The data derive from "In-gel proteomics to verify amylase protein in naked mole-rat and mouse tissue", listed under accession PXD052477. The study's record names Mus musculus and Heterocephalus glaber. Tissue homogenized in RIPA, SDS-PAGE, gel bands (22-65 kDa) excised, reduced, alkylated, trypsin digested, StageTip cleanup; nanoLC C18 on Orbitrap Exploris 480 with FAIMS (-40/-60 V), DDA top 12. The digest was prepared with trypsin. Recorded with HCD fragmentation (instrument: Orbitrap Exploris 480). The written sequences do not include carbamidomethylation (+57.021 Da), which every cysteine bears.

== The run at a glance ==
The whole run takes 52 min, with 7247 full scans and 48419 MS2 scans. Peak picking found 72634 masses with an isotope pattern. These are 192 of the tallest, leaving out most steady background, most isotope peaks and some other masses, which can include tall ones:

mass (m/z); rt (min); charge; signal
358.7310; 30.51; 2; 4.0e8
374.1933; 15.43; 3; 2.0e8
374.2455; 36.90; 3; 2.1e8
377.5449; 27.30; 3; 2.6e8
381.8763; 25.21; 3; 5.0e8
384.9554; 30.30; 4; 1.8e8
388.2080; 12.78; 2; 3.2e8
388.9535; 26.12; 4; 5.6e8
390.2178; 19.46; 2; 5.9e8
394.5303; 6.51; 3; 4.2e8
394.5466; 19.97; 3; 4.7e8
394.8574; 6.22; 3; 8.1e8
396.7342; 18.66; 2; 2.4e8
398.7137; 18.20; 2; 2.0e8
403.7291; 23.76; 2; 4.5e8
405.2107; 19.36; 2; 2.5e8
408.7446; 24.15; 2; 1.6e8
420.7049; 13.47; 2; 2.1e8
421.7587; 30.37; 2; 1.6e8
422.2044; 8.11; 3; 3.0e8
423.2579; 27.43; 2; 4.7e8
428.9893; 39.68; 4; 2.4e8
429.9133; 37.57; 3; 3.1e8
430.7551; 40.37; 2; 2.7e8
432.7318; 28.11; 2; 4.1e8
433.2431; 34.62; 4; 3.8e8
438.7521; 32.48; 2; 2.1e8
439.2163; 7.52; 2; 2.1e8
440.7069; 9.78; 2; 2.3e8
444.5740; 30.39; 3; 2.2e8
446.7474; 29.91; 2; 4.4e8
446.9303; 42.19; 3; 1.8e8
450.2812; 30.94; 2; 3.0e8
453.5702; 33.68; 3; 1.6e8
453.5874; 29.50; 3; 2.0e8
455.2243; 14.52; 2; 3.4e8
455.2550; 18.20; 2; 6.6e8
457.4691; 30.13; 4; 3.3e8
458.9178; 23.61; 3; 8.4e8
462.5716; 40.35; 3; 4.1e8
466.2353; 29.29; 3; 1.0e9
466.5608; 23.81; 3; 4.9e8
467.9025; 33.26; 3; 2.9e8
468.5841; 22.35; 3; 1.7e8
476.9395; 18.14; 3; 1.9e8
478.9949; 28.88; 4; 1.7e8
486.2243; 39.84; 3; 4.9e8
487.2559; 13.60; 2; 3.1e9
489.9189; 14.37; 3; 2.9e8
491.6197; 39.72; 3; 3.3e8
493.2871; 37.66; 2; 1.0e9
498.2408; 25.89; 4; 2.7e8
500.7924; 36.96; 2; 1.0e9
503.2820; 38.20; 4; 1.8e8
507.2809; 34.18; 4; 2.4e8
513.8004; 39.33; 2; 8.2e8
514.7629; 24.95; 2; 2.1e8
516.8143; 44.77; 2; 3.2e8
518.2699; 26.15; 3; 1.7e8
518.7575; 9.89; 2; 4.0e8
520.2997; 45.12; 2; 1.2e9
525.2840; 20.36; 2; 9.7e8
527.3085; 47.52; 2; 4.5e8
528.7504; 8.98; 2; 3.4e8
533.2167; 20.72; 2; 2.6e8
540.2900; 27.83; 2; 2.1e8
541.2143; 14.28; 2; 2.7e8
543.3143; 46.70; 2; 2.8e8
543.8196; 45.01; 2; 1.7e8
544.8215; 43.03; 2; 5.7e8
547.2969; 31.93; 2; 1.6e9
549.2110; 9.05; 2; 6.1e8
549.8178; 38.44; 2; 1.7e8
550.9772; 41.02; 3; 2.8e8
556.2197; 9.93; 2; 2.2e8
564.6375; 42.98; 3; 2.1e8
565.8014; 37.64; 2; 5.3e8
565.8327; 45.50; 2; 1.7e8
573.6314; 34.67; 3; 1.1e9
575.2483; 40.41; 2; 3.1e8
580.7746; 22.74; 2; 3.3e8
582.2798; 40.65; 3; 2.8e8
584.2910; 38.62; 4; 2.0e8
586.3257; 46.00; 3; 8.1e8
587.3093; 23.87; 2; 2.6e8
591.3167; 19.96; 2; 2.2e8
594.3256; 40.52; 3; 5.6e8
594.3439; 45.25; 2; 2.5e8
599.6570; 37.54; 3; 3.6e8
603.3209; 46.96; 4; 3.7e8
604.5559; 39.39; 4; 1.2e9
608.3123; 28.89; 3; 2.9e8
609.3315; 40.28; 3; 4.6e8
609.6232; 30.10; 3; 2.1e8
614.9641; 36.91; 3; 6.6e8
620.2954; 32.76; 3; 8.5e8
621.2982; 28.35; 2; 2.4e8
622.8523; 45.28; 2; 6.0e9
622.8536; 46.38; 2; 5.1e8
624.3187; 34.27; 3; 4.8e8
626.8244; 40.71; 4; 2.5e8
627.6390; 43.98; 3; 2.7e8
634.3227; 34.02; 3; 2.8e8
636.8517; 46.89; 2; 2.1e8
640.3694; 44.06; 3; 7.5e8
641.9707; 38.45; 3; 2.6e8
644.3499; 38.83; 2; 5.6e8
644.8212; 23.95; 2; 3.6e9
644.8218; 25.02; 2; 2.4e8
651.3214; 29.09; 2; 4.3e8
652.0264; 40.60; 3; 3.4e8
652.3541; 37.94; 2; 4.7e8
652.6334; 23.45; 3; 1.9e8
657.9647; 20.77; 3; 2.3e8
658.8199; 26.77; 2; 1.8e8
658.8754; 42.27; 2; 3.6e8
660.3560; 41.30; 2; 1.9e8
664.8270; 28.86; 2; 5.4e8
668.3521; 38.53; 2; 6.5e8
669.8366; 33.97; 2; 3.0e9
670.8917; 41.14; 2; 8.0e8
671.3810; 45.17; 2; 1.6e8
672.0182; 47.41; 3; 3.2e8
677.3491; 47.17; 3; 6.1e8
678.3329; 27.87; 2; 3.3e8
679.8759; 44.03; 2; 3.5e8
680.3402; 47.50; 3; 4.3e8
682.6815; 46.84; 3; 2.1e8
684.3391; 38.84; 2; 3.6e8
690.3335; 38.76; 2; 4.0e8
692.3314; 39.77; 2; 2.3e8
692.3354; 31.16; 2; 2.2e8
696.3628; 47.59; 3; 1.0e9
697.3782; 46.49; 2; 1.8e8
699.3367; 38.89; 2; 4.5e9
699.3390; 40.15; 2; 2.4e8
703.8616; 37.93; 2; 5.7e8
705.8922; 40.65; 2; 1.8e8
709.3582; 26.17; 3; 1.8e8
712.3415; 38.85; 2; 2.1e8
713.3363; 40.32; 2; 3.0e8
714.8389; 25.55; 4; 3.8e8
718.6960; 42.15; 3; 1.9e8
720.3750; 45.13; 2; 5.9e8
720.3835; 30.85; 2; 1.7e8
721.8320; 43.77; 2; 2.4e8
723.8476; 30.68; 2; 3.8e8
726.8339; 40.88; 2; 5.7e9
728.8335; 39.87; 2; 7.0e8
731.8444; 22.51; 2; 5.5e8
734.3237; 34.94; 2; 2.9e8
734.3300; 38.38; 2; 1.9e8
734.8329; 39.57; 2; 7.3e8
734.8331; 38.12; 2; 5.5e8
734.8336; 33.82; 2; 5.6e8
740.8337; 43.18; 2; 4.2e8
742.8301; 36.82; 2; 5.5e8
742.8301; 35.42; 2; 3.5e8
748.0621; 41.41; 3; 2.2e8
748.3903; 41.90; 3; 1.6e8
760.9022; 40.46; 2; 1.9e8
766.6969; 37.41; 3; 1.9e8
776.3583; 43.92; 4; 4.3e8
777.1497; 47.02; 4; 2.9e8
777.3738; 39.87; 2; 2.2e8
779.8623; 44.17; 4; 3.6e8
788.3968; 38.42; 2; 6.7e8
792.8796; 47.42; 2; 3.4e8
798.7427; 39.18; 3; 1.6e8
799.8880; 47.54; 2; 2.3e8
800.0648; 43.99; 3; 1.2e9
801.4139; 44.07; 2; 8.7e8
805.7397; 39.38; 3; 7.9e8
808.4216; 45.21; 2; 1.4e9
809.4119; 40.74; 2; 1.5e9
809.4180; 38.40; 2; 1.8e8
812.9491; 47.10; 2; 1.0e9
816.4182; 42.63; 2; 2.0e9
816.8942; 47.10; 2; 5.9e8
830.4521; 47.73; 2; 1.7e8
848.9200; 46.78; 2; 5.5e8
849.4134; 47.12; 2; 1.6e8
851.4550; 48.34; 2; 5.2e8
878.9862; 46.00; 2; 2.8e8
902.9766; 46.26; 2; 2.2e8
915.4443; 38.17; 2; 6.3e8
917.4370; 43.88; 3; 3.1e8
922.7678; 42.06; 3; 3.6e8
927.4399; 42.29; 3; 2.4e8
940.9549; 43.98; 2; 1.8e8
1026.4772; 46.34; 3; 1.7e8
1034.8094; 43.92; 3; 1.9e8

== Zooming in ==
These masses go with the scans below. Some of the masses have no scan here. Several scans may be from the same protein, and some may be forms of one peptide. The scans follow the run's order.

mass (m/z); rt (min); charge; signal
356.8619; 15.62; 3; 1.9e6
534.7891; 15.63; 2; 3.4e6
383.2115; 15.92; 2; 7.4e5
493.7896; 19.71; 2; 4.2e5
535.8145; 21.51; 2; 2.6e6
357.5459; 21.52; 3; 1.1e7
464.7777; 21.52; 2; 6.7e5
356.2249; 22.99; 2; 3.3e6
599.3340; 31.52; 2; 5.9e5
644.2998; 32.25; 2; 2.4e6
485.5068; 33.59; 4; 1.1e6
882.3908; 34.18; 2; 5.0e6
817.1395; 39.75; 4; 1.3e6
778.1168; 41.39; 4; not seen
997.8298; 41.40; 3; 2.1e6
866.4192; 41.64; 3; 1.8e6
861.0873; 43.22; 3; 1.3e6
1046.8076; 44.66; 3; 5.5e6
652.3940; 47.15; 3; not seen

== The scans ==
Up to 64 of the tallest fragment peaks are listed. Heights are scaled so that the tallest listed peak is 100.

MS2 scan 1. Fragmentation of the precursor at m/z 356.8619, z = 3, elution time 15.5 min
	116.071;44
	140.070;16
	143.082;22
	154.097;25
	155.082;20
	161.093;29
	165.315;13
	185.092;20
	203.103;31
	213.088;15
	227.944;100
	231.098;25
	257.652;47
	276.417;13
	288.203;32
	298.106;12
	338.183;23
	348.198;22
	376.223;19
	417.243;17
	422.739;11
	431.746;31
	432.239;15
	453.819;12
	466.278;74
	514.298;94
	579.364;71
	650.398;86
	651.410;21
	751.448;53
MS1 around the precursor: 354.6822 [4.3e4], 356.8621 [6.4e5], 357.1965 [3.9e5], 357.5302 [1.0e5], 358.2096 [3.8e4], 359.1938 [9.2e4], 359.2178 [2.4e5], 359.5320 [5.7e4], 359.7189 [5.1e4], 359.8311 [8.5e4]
Call: STETALYRK
Probability: 99%
Lower-ranked matches: -
From: Peptidyl-prolyl cis-trans isomerase FKBP8 (Fkbp8, O35465, Mus musculus)
Matched peaks:
	116.071;44 unknown
	140.070;16 unknown
	143.082;22 unknown
	154.097;25 unknown
	155.082;20 unknown
	161.093;29 a(2)
	165.315;13 unknown
	185.092;20 unknown
	203.103;31 unknown
	213.088;15 unknown
	227.944;100 unknown
	231.098;25 unknown
	257.652;47 unknown
	276.417;13 unknown
	288.203;32 unknown
	298.106;12 unknown
	338.183;23 unknown
	348.198;22 unknown
	376.223;19 y(6)++
	417.243;17 unknown
	422.739;11 unknown
	431.746;31 y(7)-H2O++
	432.239;15 y(7)-NH3++
	453.819;12 unknown
	466.278;74 y(3)
	514.298;94 unknown
	579.364;71 y(4)
	650.398;86 y(5)
	651.410;21 unknown
	751.448;53 y(6)

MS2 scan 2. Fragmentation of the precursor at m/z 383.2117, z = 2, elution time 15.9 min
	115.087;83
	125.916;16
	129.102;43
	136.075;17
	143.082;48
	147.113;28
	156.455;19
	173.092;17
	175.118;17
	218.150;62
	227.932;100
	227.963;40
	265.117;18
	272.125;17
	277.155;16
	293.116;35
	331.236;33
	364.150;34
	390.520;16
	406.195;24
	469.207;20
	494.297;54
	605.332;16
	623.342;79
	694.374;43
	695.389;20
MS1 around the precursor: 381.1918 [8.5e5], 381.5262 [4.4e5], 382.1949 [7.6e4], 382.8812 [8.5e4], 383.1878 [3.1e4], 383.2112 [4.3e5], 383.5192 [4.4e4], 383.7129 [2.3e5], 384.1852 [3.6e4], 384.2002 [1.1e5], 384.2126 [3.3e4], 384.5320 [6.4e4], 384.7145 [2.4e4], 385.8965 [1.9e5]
Call: AAEYIAK
Probability: 99%
Lower-ranked matches: -
From: N-chimaerin (Chn1, Q91V57, Mus musculus)
Matched peaks:
	115.087;83 a(2)
	125.916;16 unknown
	129.102;43 y(1)-H2O
	136.075;17 imm Y
	143.082;48 b(2)
	147.113;28 y(1)
	156.455;19 unknown
	173.092;17 unknown
	175.118;17 unknown
	218.150;62 y(2)
	227.932;100 unknown
	227.963;40 unknown
	265.117;18 int. EY-CO
	272.125;17 b(3)
	277.155;16 int. YI
	293.116;35 int. EY
	331.236;33 y(3)
	364.150;34 int. AEY
	390.520;16 unknown
	406.195;24 int. EYI
	469.207;20 unknown
	494.297;54 y(4)
	605.332;16 y(5)-H2O
	623.342;79 y(5)
	694.374;43 y(6)
	695.389;20 unknown

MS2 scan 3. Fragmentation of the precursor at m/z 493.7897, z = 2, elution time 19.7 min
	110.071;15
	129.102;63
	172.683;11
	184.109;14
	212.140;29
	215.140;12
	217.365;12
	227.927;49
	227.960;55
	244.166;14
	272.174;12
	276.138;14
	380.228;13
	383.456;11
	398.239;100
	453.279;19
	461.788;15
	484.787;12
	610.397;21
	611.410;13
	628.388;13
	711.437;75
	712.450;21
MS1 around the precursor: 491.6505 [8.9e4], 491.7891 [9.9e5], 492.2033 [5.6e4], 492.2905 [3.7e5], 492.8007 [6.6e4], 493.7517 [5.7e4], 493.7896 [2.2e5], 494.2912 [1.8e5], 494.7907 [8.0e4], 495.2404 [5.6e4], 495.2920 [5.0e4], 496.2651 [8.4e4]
Call: M[Oxidation]KTLVPGPK
Probability: 99%
Lower-ranked matches: -
From: Peptidyl-prolyl cis-trans isomerase FKBP8 (Fkbp8, O35465, Mus musculus)
Matched peaks:
	110.071;15 unknown
	129.102;63 y(1)-H2O
	172.683;11 unknown
	184.109;14 unknown
	212.140;29 b(2)-CH4SO
	215.140;12 unknown
	217.365;12 unknown
	227.927;49 unknown
	227.960;55 unknown
	244.166;14 y(2)
	272.174;12 unknown
	276.138;14 b(2)
	380.228;13 y(4)-H2O
	383.456;11 unknown
	398.239;100 y(4)
	453.279;19 unknown
	461.788;15 prec-CH4SO++
	484.787;12 prec-H2O++
	610.397;21 y(6)
	611.410;13 unknown
	628.388;13 unknown
	711.437;75 y(7)
	712.450;21 unknown

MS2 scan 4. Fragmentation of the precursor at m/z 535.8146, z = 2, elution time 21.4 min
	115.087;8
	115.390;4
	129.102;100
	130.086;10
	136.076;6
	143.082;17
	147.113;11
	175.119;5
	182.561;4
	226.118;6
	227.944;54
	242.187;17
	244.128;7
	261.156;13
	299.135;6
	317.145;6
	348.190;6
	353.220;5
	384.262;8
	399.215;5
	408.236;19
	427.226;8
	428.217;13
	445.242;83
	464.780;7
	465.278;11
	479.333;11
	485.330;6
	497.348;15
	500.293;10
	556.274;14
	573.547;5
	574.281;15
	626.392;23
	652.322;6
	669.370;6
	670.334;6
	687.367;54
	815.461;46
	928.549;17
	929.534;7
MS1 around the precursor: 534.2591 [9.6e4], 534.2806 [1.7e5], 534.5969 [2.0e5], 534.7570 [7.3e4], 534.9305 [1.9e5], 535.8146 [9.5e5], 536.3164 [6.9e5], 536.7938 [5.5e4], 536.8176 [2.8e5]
Call: AALKLEPSNK
Probability: 99%
Lower-ranked matches: -
From: Peptidyl-prolyl cis-trans isomerase FKBP8 (Fkbp8, O35465, Mus musculus)
Matched peaks:
	115.087;8 a(2)
	115.390;4 unknown
	129.102;100 y(1)-H2O
	130.086;10 y(1)-NH3
	136.076;6 unknown
	143.082;17 b(2)
	147.113;11 y(1)
	175.119;5 unknown
	182.561;4 unknown
	226.118;6 unknown
	227.944;54 unknown
	242.187;17 int. LK
	244.128;7 y(2)-NH3
	261.156;13 y(2)
	299.135;6 int. PSN
	317.145;6 unknown
	348.190;6 y(3)
	353.220;5 b(7)-H2O++
	384.262;8 b(4)
	399.215;5 unknown
	408.236;19 y(7)++
	427.226;8 y(4)-H2O
	428.217;13 y(4)-NH3
	445.242;83 y(4)
	464.780;7 y(8)++
	465.278;11 unknown
	479.333;11 b(5)-H2O
	485.330;6 unknown
	497.348;15 b(5)
	500.293;10 y(9)++
	556.274;14 y(5)-H2O
	573.547;5 unknown
	574.281;15 y(5)
	626.392;23 b(6)
	652.322;6 unknown
	669.370;6 unknown
	670.334;6 y(6)-NH3
	687.367;54 y(6)
	815.461;46 y(7)
	928.549;17 y(8)
	929.534;7 unknown

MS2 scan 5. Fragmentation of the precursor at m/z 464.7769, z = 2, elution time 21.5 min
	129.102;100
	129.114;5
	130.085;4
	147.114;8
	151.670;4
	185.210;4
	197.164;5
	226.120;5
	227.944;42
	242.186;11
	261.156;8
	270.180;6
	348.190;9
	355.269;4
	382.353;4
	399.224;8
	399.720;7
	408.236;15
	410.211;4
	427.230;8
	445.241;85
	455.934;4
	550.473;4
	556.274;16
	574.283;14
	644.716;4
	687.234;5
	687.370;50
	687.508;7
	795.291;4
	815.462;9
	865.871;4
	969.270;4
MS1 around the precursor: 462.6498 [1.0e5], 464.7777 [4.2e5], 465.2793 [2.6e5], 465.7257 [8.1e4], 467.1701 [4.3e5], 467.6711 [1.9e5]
Relative to scan 4, the neutral mass is about 142.08 Da lighter. The two peak together, so the shorter may have broken off the longer in the ion source. The peaks in common include that scan's y(1), y(2), y(3), y(4), y(5), y(6), y(7) and y(7)++. Shifted by that mass: scan 4's b(4) to 242.186 (b(2) here), b(5) to 355.269 (b(3) here).
Call: LKLEPSNK
Probability: 99%
Lower-ranked matches: -
From: Peptidyl-prolyl cis-trans isomerase FKBP8 (Fkbp8, O35465, Mus musculus)
Matched peaks:
	129.102;100 y(1)-H2O
	129.114;5 unknown
	130.085;4 y(1)-NH3
	147.114;8 y(1)
	151.670;4 unknown
	185.210;4 unknown
	197.164;5 unknown
	226.120;5 unknown
	227.944;42 unknown
	242.186;11 b(2)
	261.156;8 y(2)
	270.180;6 unknown
	348.190;9 y(3)
	355.269;4 b(3)
	382.353;4 unknown
	399.224;8 unknown
	399.720;7 y(7)-NH3++
	408.236;15 y(7)++
	410.211;4 unknown
	427.230;8 y(4)-H2O
	445.241;85 y(4)
	455.934;4 unknown
	550.473;4 unknown
	556.274;16 y(5)-H2O
	574.283;14 y(5)
	644.716;4 unknown
	687.234;5 unknown
	687.370;50 y(6)
	687.508;7 unknown
	795.291;4 unknown
	815.462;9 y(7)
	865.871;4 unknown
	969.270;4 unknown

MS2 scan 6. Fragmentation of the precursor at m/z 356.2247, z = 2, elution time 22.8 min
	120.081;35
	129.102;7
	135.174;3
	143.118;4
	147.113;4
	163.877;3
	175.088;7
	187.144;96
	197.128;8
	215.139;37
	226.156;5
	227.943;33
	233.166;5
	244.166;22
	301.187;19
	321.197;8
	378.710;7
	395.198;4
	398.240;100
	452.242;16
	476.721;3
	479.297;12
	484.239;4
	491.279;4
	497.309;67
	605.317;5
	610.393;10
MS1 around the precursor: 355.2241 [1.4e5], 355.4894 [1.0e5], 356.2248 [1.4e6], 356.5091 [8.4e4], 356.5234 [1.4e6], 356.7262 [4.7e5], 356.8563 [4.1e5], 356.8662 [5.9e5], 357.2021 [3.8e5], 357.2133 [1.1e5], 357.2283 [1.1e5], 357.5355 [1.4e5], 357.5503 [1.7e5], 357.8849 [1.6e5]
Relative to scan 3, the neutral mass is about 275.13 Da lighter. Shared peaks include that scan's y(2), y(4) and y(6).
Call: TLVPGPK
Probability: 99%
Lower-ranked matches: -
From: Peptidyl-prolyl cis-trans isomerase FKBP8 (Fkbp8, O35465, Mus musculus)
Matched peaks:
	120.081;35 unknown
	129.102;7 y(1)-H2O
	135.174;3 unknown
	143.118;4 unknown
	147.113;4 y(1)
	163.877;3 unknown
	175.088;7 unknown
	187.144;96 a(2)
	197.128;8 b(2)-H2O
	215.139;37 b(2)
	226.156;5 y(2)-H2O
	227.943;33 unknown
	233.166;5 unknown
	244.166;22 y(2)
	301.187;19 y(3)
	321.197;8 unknown
	378.710;7 unknown
	395.198;4 unknown
	398.240;100 y(4)
	452.242;16 unknown
	476.721;3 unknown
	479.297;12 unknown
	484.239;4 unknown
	491.279;4 unknown
	497.309;67 y(5)
	605.317;5 unknown
	610.393;10 y(6)

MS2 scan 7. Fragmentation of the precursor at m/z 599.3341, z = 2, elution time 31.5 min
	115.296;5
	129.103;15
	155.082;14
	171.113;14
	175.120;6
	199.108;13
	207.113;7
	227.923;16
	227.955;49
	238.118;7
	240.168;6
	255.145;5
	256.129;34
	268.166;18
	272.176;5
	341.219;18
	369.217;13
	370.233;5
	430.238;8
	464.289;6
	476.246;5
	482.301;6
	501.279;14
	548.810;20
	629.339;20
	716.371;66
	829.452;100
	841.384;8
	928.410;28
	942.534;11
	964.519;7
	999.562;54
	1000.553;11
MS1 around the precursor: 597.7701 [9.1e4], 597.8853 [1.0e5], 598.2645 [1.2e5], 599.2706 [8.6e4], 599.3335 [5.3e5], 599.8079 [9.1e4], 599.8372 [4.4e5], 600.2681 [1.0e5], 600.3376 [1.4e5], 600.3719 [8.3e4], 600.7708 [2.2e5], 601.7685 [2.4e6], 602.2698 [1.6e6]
Call: TPGILSQASAPR
Probability: 99%
Lower-ranked matches: -
From: Dematin (Dmtn, A0AAX6PCB6, Heterocephalus glaber)
Matched peaks:
	115.296;5 unknown
	129.103;15 unknown
	155.082;14 int. PG
	171.113;14 a(2)
	175.120;6 y(1)
	199.108;13 b(2)
	207.113;7 unknown
	227.923;16 unknown
	227.955;49 unknown
	238.118;7 b(3)-H2O
	240.168;6 unknown
	255.145;5 y(2)-NH3
	256.129;34 b(3)
	268.166;18 int. PGI
	272.176;5 y(2)
	341.219;18 a(4)
	369.217;13 b(4)
	370.233;5 unknown
	430.238;8 y(4)
	464.289;6 b(5)-H2O
	476.246;5 unknown
	482.301;6 b(5)
	501.279;14 y(5)
	548.810;20 y(11)++
	629.339;20 y(6)
	716.371;66 y(7)
	829.452;100 y(8)
	841.384;8 unknown
	928.410;28 unknown
	942.534;11 y(9)
	964.519;7 unknown
	999.562;54 y(10)
	1000.553;11 unknown

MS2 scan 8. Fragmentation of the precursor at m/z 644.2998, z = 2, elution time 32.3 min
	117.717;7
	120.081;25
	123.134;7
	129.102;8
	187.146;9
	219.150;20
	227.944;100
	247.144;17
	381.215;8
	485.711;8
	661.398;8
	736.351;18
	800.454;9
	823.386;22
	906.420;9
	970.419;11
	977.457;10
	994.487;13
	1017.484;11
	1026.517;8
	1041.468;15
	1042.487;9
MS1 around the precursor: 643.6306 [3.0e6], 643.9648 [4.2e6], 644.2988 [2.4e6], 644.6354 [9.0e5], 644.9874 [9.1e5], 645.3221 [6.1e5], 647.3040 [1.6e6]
Call: VFAM[Oxidation]SPEEFSK
Probability: 99%
Lower-ranked matches: -
From: Dematin (Dmtn, A0AAX6PCB6, Heterocephalus glaber)
Matched peaks:
	117.717;7 unknown
	120.081;25 imm F
	123.134;7 unknown
	129.102;8 y(1)-H2O
	187.146;9 unknown
	219.150;20 a(2)
	227.944;100 unknown
	247.144;17 b(2)
	381.215;8 y(3)
	485.711;8 y(8)++
	661.398;8 unknown
	736.351;18 y(6)
	800.454;9 unknown
	823.386;22 y(7)
	906.420;9 y(8)-CH4SO
	970.419;11 y(8)
	977.457;10 y(9)-CH4SO
	994.487;13 unknown
	1017.484;11 unknown
	1026.517;8 unknown
	1041.468;15 y(9)
	1042.487;9 unknown

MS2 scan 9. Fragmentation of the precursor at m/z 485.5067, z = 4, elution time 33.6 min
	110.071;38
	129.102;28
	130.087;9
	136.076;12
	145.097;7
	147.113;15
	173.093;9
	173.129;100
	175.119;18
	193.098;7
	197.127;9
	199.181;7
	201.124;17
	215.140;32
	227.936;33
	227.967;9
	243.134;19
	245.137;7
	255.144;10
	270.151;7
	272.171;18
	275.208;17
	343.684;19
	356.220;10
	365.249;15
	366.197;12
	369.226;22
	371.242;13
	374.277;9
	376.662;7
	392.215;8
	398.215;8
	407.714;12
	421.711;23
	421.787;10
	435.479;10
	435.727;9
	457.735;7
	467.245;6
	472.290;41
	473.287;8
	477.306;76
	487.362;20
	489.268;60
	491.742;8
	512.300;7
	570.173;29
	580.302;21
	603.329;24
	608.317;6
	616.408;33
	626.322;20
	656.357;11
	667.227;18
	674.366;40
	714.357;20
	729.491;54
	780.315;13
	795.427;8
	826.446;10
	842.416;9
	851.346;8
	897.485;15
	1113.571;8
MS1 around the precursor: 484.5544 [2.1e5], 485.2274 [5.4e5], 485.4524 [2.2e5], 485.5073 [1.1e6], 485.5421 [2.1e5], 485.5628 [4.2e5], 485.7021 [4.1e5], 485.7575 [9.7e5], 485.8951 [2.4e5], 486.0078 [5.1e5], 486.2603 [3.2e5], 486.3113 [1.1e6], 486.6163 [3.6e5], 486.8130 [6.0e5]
Call: SLPDRTPFQASLHPGTSK
Probability: 90%
Lower-ranked matches: -
From: Dematin (Dmtn, A0AAX6PCB6, Heterocephalus glaber)
Matched peaks:
	110.071;38 imm H
	129.102;28 y(1)-H2O
	130.087;9 y(1)-NH3
	136.076;12 unknown
	145.097;7 unknown
	147.113;15 y(1)
	173.093;9 unknown
	173.129;100 a(2)
	175.119;18 unknown
	193.098;7 unknown
	197.127;9 unknown
	199.181;7 unknown
	201.124;17 b(2)
	215.140;32 unknown
	227.936;33 unknown
	227.967;9 unknown
	243.134;19 unknown
	245.137;7 y(5)++
	255.144;10 unknown
	270.151;7 unknown
	272.171;18 unknown
	275.208;17 unknown
	343.684;19 unknown
	356.220;10 unknown
	365.249;15 unknown
	366.197;12 unknown
	369.226;22 unknown
	371.242;13 unknown
	374.277;9 unknown
	376.662;7 unknown
	392.215;8 y(4)
	398.215;8 unknown
	407.714;12 unknown
	421.711;23 unknown
	421.787;10 unknown
	435.479;10 y(16)++++
	435.727;9 y(16)++++ 13C
	457.735;7 unknown
	467.245;6 unknown
	472.290;41 unknown
	473.287;8 unknown
	477.306;76 unknown
	487.362;20 unknown
	489.268;60 y(5)
	491.742;8 unknown
	512.300;7 unknown
	570.173;29 unknown
	580.302;21 y(16)+++
	603.329;24 unknown
	608.317;6 y(6)-H2O
	616.408;33 unknown
	626.322;20 y(6)
	656.357;11 unknown
	667.227;18 unknown
	674.366;40 unknown
	714.357;20 int. PDRTPF
	729.491;54 unknown
	780.315;13 unknown
	795.427;8 unknown
	826.446;10 y(8)
	842.416;9 unknown
	851.346;8 unknown
	897.485;15 y(9)
	1113.571;8 b(10)

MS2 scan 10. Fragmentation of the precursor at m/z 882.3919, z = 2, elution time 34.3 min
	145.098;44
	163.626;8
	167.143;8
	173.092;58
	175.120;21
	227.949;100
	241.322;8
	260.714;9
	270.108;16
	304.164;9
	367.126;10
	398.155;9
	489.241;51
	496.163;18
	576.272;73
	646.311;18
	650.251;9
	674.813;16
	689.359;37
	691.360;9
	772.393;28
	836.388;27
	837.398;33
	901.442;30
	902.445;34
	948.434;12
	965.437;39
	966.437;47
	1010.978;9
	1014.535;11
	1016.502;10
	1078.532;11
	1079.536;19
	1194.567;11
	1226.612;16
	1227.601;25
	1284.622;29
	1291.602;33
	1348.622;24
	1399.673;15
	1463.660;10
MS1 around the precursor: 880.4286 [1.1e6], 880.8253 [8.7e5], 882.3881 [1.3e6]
Call: TAEDGPDLEM[Oxidation]LSGQER
Probability: 99%
Lower-ranked matches: -
From: Peptidyl-prolyl cis-trans isomerase FKBP8 (Fkbp8, O35465, Mus musculus)
Matched peaks:
	145.098;44 a(2)
	163.626;8 unknown
	167.143;8 unknown
	173.092;58 b(2)
	175.120;21 y(1)
	227.949;100 unknown
	241.322;8 unknown
	260.714;9 unknown
	270.108;16 int. DGP
	304.164;9 y(2)
	367.126;10 unknown
	398.155;9 unknown
	489.241;51 y(4)
	496.163;18 unknown
	576.272;73 y(5)
	646.311;18 unknown
	650.251;9 unknown
	674.813;16 unknown
	689.359;37 y(6)
	691.360;9 unknown
	772.393;28 y(7)-CH4SO
	836.388;27 y(7)
	837.398;33 unknown
	901.442;30 y(8)-CH4SO
	902.445;34 y(8)-CH4SO 13C
	948.434;12 unknown
	965.437;39 y(8)
	966.437;47 y(8) 13C
	1010.978;9 unknown
	1014.535;11 unknown
	1016.502;10 unknown
	1078.532;11 y(9)
	1079.536;19 unknown
	1194.567;11 unknown
	1226.612;16 unknown
	1227.601;25 unknown
	1284.622;29 unknown
	1291.602;33 unknown
	1348.622;24 unknown
	1399.673;15 unknown
	1463.660;10 unknown

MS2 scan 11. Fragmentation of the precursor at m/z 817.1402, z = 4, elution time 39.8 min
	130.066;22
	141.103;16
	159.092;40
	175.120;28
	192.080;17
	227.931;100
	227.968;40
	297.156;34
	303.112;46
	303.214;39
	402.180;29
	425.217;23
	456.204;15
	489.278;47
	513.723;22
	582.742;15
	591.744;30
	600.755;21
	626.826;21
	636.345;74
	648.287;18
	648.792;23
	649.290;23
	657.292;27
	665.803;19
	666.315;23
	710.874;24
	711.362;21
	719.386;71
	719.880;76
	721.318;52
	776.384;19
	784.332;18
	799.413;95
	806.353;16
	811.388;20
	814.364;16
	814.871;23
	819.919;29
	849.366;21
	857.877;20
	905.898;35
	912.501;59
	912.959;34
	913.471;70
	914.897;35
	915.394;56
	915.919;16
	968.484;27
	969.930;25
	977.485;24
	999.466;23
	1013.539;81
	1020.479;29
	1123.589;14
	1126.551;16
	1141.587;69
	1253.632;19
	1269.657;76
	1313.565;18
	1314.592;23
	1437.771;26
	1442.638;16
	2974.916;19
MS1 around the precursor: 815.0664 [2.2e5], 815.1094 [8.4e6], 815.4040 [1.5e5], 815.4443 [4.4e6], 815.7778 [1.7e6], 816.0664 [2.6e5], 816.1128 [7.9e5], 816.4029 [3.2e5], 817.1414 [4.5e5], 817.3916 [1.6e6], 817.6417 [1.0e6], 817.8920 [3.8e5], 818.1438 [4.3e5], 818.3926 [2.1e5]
Call: CQVKDHEESSLQWSNPAQQTLYFGEKR
Probability: 99%
Lower-ranked matches: -
From: Cell adhesion molecule 3 (CADM3, G5BWN0, Heterocephalus glaber)
Matched peaks:
	130.066;22 unknown
	141.103;16 unknown
	159.092;40 imm W
	175.120;28 y(1)
	192.080;17 unknown
	227.931;100 unknown
	227.968;40 unknown
	297.156;34 int. PAQ
	303.112;46 unknown
	303.214;39 y(2)
	402.180;29 int. QWS
	425.217;23 int. PAQQ
	456.204;15 unknown
	489.278;47 y(4)
	513.723;22 b(8)++
	582.742;15 unknown
	591.744;30 b(10)-H2O++
	600.755;21 b(10)++
	626.826;21 y(10)-NH3++
	636.345;74 y(5)
	648.287;18 b(11)-H2O++
	648.792;23 b(11)-NH3++
	649.290;23 b(11)-NH3++ 13C
	657.292;27 b(11)++
	665.803;19 unknown
	666.315;23 unknown
	710.874;24 y(12)-NH3++
	711.362;21 unknown
	719.386;71 y(12)++
	719.880;76 unknown
	721.318;52 b(12)++
	776.384;19 y(13)++
	784.332;18 unknown
	799.413;95 y(6)
	806.353;16 unknown
	811.388;20 y(14)-NH3++
	814.364;16 b(13)++
	814.871;23 b(13)++ 13C
	819.919;29 y(14)++
	849.366;21 b(14)-NH3++
	857.877;20 b(14)++
	905.898;35 b(15)-H2O++
	912.501;59 y(7)
	912.959;34 y(15)++
	913.471;70 unknown
	914.897;35 b(15)++
	915.394;56 b(15)++ 13C
	915.919;16 unknown
	968.484;27 y(16)-NH3++
	969.930;25 unknown
	977.485;24 unknown
	999.466;23 unknown
	1013.539;81 y(8)
	1020.479;29 unknown
	1123.589;14 y(9)-H2O
	1126.551;16 unknown
	1141.587;69 y(9)
	1253.632;19 unknown
	1269.657;76 y(10)
	1313.565;18 b(11)
	1314.592;23 unknown
	1437.771;26 y(12)
	1442.638;16 unknown
	2974.916;19 unknown

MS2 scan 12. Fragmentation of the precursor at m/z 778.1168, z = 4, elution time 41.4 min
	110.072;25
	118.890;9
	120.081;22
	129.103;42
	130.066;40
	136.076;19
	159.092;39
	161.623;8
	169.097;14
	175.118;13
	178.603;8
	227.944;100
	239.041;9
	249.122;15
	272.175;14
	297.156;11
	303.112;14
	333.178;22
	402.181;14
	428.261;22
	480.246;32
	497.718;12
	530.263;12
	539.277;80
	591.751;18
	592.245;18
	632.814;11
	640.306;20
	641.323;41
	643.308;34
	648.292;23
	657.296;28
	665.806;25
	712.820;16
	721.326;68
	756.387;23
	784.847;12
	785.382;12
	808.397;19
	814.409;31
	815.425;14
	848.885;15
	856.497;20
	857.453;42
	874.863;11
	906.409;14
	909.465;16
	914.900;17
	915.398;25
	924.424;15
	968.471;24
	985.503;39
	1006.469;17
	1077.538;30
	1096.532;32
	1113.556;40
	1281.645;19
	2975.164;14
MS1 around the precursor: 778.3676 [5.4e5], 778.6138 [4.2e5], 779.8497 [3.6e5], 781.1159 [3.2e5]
Against scan 11, the neutral mass is about 156.09 Da lighter. Shared peaks include that scan's b(11)++, b(12)++ and b(15)++. Shifted by that mass: that scan's y(4) to 333.178 (y(3) here), y(5) to 480.246 (y(4) here), y(6) to 643.308 (y(5) here), y(8) to 857.453 (y(7) here), y(9) to 985.503 (y(8) here).
Call: CQVKDHEESSLQWSNPAQQTLYFGEK
Probability: 90%
Lower-ranked matches: -
From: Cell adhesion molecule 3 (CADM3, G5BWN0, Heterocephalus glaber)
Matched peaks:
	110.072;25 imm H
	118.890;9 unknown
	120.081;22 imm F
	129.103;42 y(1)-H2O
	130.066;40 y(2)-NH3++
	136.076;19 imm Y
	159.092;39 imm W
	161.623;8 unknown
	169.097;14 int. PA
	175.118;13 unknown
	178.603;8 unknown
	227.944;100 unknown
	239.041;9 unknown
	249.122;15 unknown
	272.175;14 unknown
	297.156;11 int. PAQ
	303.112;14 unknown
	333.178;22 y(3)
	402.181;14 int. QWS
	428.261;22 unknown
	480.246;32 y(4)
	497.718;12 unknown
	530.263;12 unknown
	539.277;80 unknown
	591.751;18 b(10)-H2O++
	592.245;18 b(10)-NH3++
	632.814;11 y(11)-NH3++
	640.306;20 unknown
	641.323;41 y(11)++
	643.308;34 y(5)
	648.292;23 b(11)-H2O++
	657.296;28 b(11)++
	665.806;25 unknown
	712.820;16 b(12)-NH3++
	721.326;68 b(12)++
	756.387;23 y(6)
	784.847;12 unknown
	785.382;12 unknown
	808.397;19 unknown
	814.409;31 unknown
	815.425;14 unknown
	848.885;15 b(14)-H2O++
	856.497;20 unknown
	857.453;42 y(7)
	874.863;11 unknown
	906.409;14 unknown
	909.465;16 unknown
	914.900;17 b(15)++
	915.398;25 b(15)++ 13C
	924.424;15 unknown
	968.471;24 y(8)-NH3
	985.503;39 y(8)
	1006.469;17 unknown
	1077.538;30 unknown
	1096.532;32 y(9)-NH3
	1113.556;40 y(9)
	1281.645;19 y(11)
	2975.164;14 unknown

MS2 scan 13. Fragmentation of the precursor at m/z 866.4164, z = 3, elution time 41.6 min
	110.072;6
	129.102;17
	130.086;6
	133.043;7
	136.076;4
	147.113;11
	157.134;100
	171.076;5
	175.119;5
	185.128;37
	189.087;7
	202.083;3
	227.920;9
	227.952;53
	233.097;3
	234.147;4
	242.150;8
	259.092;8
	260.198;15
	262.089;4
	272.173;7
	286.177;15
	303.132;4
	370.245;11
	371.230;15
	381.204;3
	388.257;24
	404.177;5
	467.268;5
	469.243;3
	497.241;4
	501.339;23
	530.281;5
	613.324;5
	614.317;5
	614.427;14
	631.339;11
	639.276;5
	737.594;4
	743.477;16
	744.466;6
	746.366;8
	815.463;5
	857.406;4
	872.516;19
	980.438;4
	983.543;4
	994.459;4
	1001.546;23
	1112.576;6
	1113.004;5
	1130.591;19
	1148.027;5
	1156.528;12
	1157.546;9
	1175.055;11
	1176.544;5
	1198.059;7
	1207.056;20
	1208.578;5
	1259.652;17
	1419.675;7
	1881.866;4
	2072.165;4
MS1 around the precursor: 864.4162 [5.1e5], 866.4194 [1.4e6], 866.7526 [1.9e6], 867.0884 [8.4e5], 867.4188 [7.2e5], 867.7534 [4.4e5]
Call: AITSNTKVDM[Oxidation]TCEEEEELLQLK
Probability: 99%
Lower-ranked matches: -
From: Peptidyl-prolyl cis-trans isomerase FKBP8 (Fkbp8, O35465, Mus musculus)
Matched peaks:
	110.072;6 unknown
	129.102;17 y(1)-H2O
	130.086;6 y(1)-NH3
	133.043;7 imm C(cam)
	136.076;4 unknown
	147.113;11 y(1)
	157.134;100 a(2)
	171.076;5 int. TS-H2O
	175.119;5 unknown
	185.128;37 b(2)
	189.087;7 int. TS
	202.083;3 int. SN
	227.920;9 unknown
	227.952;53 unknown
	233.097;3 unknown
	234.147;4 unknown
	242.150;8 int. LQ
	259.092;8 int. EE
	260.198;15 y(2)
	262.089;4 unknown
	272.173;7 unknown
	286.177;15 b(3)
	303.132;4 int. TSN
	370.245;11 y(3)-H2O
	371.230;15 y(3)-NH3
	381.204;3 unknown
	388.257;24 y(3)
	404.177;5 int. TSNT
	467.268;5 unknown
	469.243;3 b(5)-H2O
	497.241;4 unknown
	501.339;23 y(4)
	530.281;5 unknown
	613.324;5 unknown
	614.317;5 unknown
	614.427;14 y(5)
	631.339;11 unknown
	639.276;5 unknown
	737.594;4 unknown
	743.477;16 y(6)
	744.466;6 unknown
	746.366;8 unknown
	815.463;5 b(8)
	857.406;4 unknown
	872.516;19 y(7)
	980.438;4 unknown
	983.543;4 y(8)-H2O
	994.459;4 unknown
	1001.546;23 y(8)
	1112.576;6 y(9)-H2O
	1113.004;5 y(18)++
	1130.591;19 y(9)
	1148.027;5 y(19)-NH3++
	1156.528;12 y(19)++
	1157.546;9 unknown
	1175.055;11 y(20)-CH4SO++
	1176.544;5 unknown
	1198.059;7 y(20)-H2O++
	1207.056;20 y(20)++
	1208.578;5 unknown
	1259.652;17 y(10)
	1419.675;7 y(11)
	1881.866;4 y(15)
	2072.165;4 unknown

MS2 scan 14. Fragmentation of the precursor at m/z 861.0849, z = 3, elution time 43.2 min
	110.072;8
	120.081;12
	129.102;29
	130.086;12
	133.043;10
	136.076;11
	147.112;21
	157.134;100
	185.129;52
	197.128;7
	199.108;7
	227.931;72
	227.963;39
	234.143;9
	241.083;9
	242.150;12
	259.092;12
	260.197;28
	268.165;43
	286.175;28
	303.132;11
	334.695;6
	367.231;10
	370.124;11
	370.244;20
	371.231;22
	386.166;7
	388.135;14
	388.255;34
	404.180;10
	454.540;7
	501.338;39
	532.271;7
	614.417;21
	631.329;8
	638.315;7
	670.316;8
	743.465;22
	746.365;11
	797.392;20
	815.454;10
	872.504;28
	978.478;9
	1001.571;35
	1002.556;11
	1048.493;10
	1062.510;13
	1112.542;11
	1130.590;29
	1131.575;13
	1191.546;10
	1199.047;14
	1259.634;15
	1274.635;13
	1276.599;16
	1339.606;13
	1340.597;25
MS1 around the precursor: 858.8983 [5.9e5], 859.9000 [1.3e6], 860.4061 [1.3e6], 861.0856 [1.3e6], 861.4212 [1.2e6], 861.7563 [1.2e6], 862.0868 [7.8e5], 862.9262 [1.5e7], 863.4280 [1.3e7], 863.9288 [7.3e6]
Relative to scan 13, this peptide measures about 15.99 Da lighter. Shared peaks include scan 13's y(2), y(3), y(4), y(5), y(6), y(7), y(9) and y(10). Shifted by that mass, divided by the ion's charge: that scan's y(20)++ to 1199.047.
Call: AITSNTKVDMTCEEEEELLQLK
Probability: 99%
Lower-ranked matches: -
From: Peptidyl-prolyl cis-trans isomerase FKBP8 (Fkbp8, O35465, Mus musculus)
Matched peaks:
	110.072;8 unknown
	120.081;12 unknown
	129.102;29 y(1)-H2O
	130.086;12 y(1)-NH3
	133.043;10 imm C(cam)
	136.076;11 unknown
	147.112;21 y(1)
	157.134;100 a(2)
	185.129;52 b(2)
	197.128;7 unknown
	199.108;7 unknown
	227.931;72 unknown
	227.963;39 unknown
	234.143;9 unknown
	241.083;9 int. EE-H2O
	242.150;12 int. LQ
	259.092;12 int. EE
	260.197;28 y(2)
	268.165;43 b(3)-H2O
	286.175;28 b(3)
	303.132;11 unknown
	334.695;6 unknown
	367.231;10 unknown
	370.124;11 int. EEE-H2O
	370.244;20 y(3)-H2O
	371.231;22 y(3)-NH3
	386.166;7 unknown
	388.135;14 int. EEE
	388.255;34 y(3)
	404.180;10 unknown
	454.540;7 unknown
	501.338;39 y(4)
	532.271;7 unknown
	614.417;21 y(5)
	631.329;8 unknown
	638.315;7 unknown
	670.316;8 unknown
	743.465;22 y(6)
	746.365;11 unknown
	797.392;20 unknown
	815.454;10 b(8)
	872.504;28 y(7)
	978.478;9 unknown
	1001.571;35 unknown
	1002.556;11 unknown
	1048.493;10 unknown
	1062.510;13 unknown
	1112.542;11 unknown
	1130.590;29 y(9)
	1131.575;13 unknown
	1191.546;10 unknown
	1199.047;14 y(20)++
	1259.634;15 y(10)
	1274.635;13 unknown
	1276.599;16 unknown
	1339.606;13 unknown
	1340.597;25 unknown

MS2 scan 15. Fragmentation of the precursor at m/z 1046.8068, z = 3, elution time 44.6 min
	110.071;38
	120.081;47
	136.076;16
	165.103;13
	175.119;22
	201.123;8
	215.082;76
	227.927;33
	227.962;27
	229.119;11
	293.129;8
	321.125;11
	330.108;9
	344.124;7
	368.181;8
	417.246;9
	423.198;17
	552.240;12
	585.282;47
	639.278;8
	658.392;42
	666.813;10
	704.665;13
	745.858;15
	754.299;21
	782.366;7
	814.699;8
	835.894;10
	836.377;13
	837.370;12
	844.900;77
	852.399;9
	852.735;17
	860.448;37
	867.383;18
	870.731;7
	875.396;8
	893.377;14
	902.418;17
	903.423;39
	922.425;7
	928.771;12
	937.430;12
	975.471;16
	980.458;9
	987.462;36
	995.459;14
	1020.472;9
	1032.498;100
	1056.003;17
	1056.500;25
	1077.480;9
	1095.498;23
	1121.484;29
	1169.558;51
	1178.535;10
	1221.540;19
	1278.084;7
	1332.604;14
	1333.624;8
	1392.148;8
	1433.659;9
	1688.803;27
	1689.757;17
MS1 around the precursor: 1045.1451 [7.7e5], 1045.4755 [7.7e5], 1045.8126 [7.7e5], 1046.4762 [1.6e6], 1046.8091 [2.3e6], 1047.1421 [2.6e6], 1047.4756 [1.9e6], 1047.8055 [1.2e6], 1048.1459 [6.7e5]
Call: no peptide assigned

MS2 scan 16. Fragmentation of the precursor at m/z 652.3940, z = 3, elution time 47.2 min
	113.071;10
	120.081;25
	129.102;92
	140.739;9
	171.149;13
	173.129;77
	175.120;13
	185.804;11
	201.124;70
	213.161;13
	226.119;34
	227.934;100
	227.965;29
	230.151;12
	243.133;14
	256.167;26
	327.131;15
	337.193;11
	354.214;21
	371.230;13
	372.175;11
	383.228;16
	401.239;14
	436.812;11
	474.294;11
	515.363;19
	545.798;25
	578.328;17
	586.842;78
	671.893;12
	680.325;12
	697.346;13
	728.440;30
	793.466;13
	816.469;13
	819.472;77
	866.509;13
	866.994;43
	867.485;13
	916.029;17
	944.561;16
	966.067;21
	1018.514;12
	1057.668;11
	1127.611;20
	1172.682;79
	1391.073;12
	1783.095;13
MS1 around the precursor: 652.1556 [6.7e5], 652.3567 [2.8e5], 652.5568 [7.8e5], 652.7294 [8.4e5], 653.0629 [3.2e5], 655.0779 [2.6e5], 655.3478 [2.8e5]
Call: SLVTVLGIPQKPIITGYR
Probability: 90%
Lower-ranked matches: -
From: Cell adhesion molecule 3 (CADM3, G5BWN0, Heterocephalus glaber)
Matched peaks:
	113.071;10 unknown
	120.081;25 unknown
	129.102;92 unknown
	140.739;9 unknown
	171.149;13 unknown
	173.129;77 a(2)
	175.120;13 y(1)
	185.804;11 unknown
	201.124;70 b(2)
	213.161;13 unknown
	226.119;34 unknown
	227.934;100 unknown
	227.965;29 unknown
	230.151;12 unknown
	243.133;14 unknown
	256.167;26 unknown
	327.131;15 unknown
	337.193;11 unknown
	354.214;21 int. PQK
	371.230;13 int. TVLG
	372.175;11 unknown
	383.228;16 b(4)-H2O
	401.239;14 b(4)
	436.812;11 unknown
	474.294;11 y(8)++
	515.363;19 unknown
	545.798;25 unknown
	578.328;17 y(10)-NH3++
	586.842;78 y(10)++
	671.893;12 y(12)++
	680.325;12 unknown
	697.346;13 unknown
	728.440;30 y(13)++
	793.466;13 unknown
	816.469;13 unknown
	819.472;77 y(7)
	866.509;13 unknown
	866.994;43 unknown
	867.485;13 unknown
	916.029;17 unknown
	944.561;16 unknown
	966.067;21 unknown
	1018.514;12 unknown
	1057.668;11 unknown
	1127.611;20 unknown
	1172.682;79 y(10)
	1391.073;12 unknown
	1783.095;13 unknown

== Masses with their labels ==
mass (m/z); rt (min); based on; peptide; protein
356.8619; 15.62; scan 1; STETALYRK; Fkbp8
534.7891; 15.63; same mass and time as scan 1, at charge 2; STETALYRK; Fkbp8
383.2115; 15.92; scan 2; AAEYIAK; Chn1
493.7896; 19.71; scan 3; M[Oxidation]KTLVPGPK; Fkbp8
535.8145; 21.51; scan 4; AALKLEPSNK; Fkbp8
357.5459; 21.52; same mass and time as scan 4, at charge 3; AALKLEPSNK; Fkbp8
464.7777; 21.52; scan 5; LKLEPSNK; Fkbp8
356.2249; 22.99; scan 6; TLVPGPK; Fkbp8
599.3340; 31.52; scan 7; TPGILSQASAPR; Dmtn
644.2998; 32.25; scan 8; VFAM[Oxidation]SPEEFSK; Dmtn
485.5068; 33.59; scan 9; SLPDRTPFQASLHPGTSK; Dmtn
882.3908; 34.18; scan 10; TAEDGPDLEM[Oxidation]LSGQER; Fkbp8
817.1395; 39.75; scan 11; CQVKDHEESSLQWSNPAQQTLYFGEKR; CADM3
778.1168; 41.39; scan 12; CQVKDHEESSLQWSNPAQQTLYFGEK; CADM3
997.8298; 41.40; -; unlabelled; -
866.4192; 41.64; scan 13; AITSNTKVDM[Oxidation]TCEEEEELLQLK; Fkbp8
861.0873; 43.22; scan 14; AITSNTKVDMTCEEEEELLQLK; Fkbp8
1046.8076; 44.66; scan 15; unlabelled; -
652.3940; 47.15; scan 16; SLVTVLGIPQKPIITGYR; CADM3

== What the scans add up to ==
- Scans 1, 3, 4, 5, 6, 10, 13 and 14: 7 peptides of Peptidyl-prolyl cis-trans isomerase FKBP8 (Fkbp8, O35465, Mus musculus). These scans cover residues 94-102, 192-207, 240-261, 321-330 and 348-356 of its 402 residues.
- Scans 7, 8 and 9: 3 peptides of Dematin (Dmtn, A0AAX6PCB6, Heterocephalus glaber). These scans cover residues 105-116, 269-286 and 379-389 of its 405 residues.
- Scans 11, 12 and 16: 3 peptides of Cell adhesion molecule 3 (CADM3, G5BWN0, Heterocephalus glaber). These scans cover residues 82-108 and 154-171 of its 429 residues.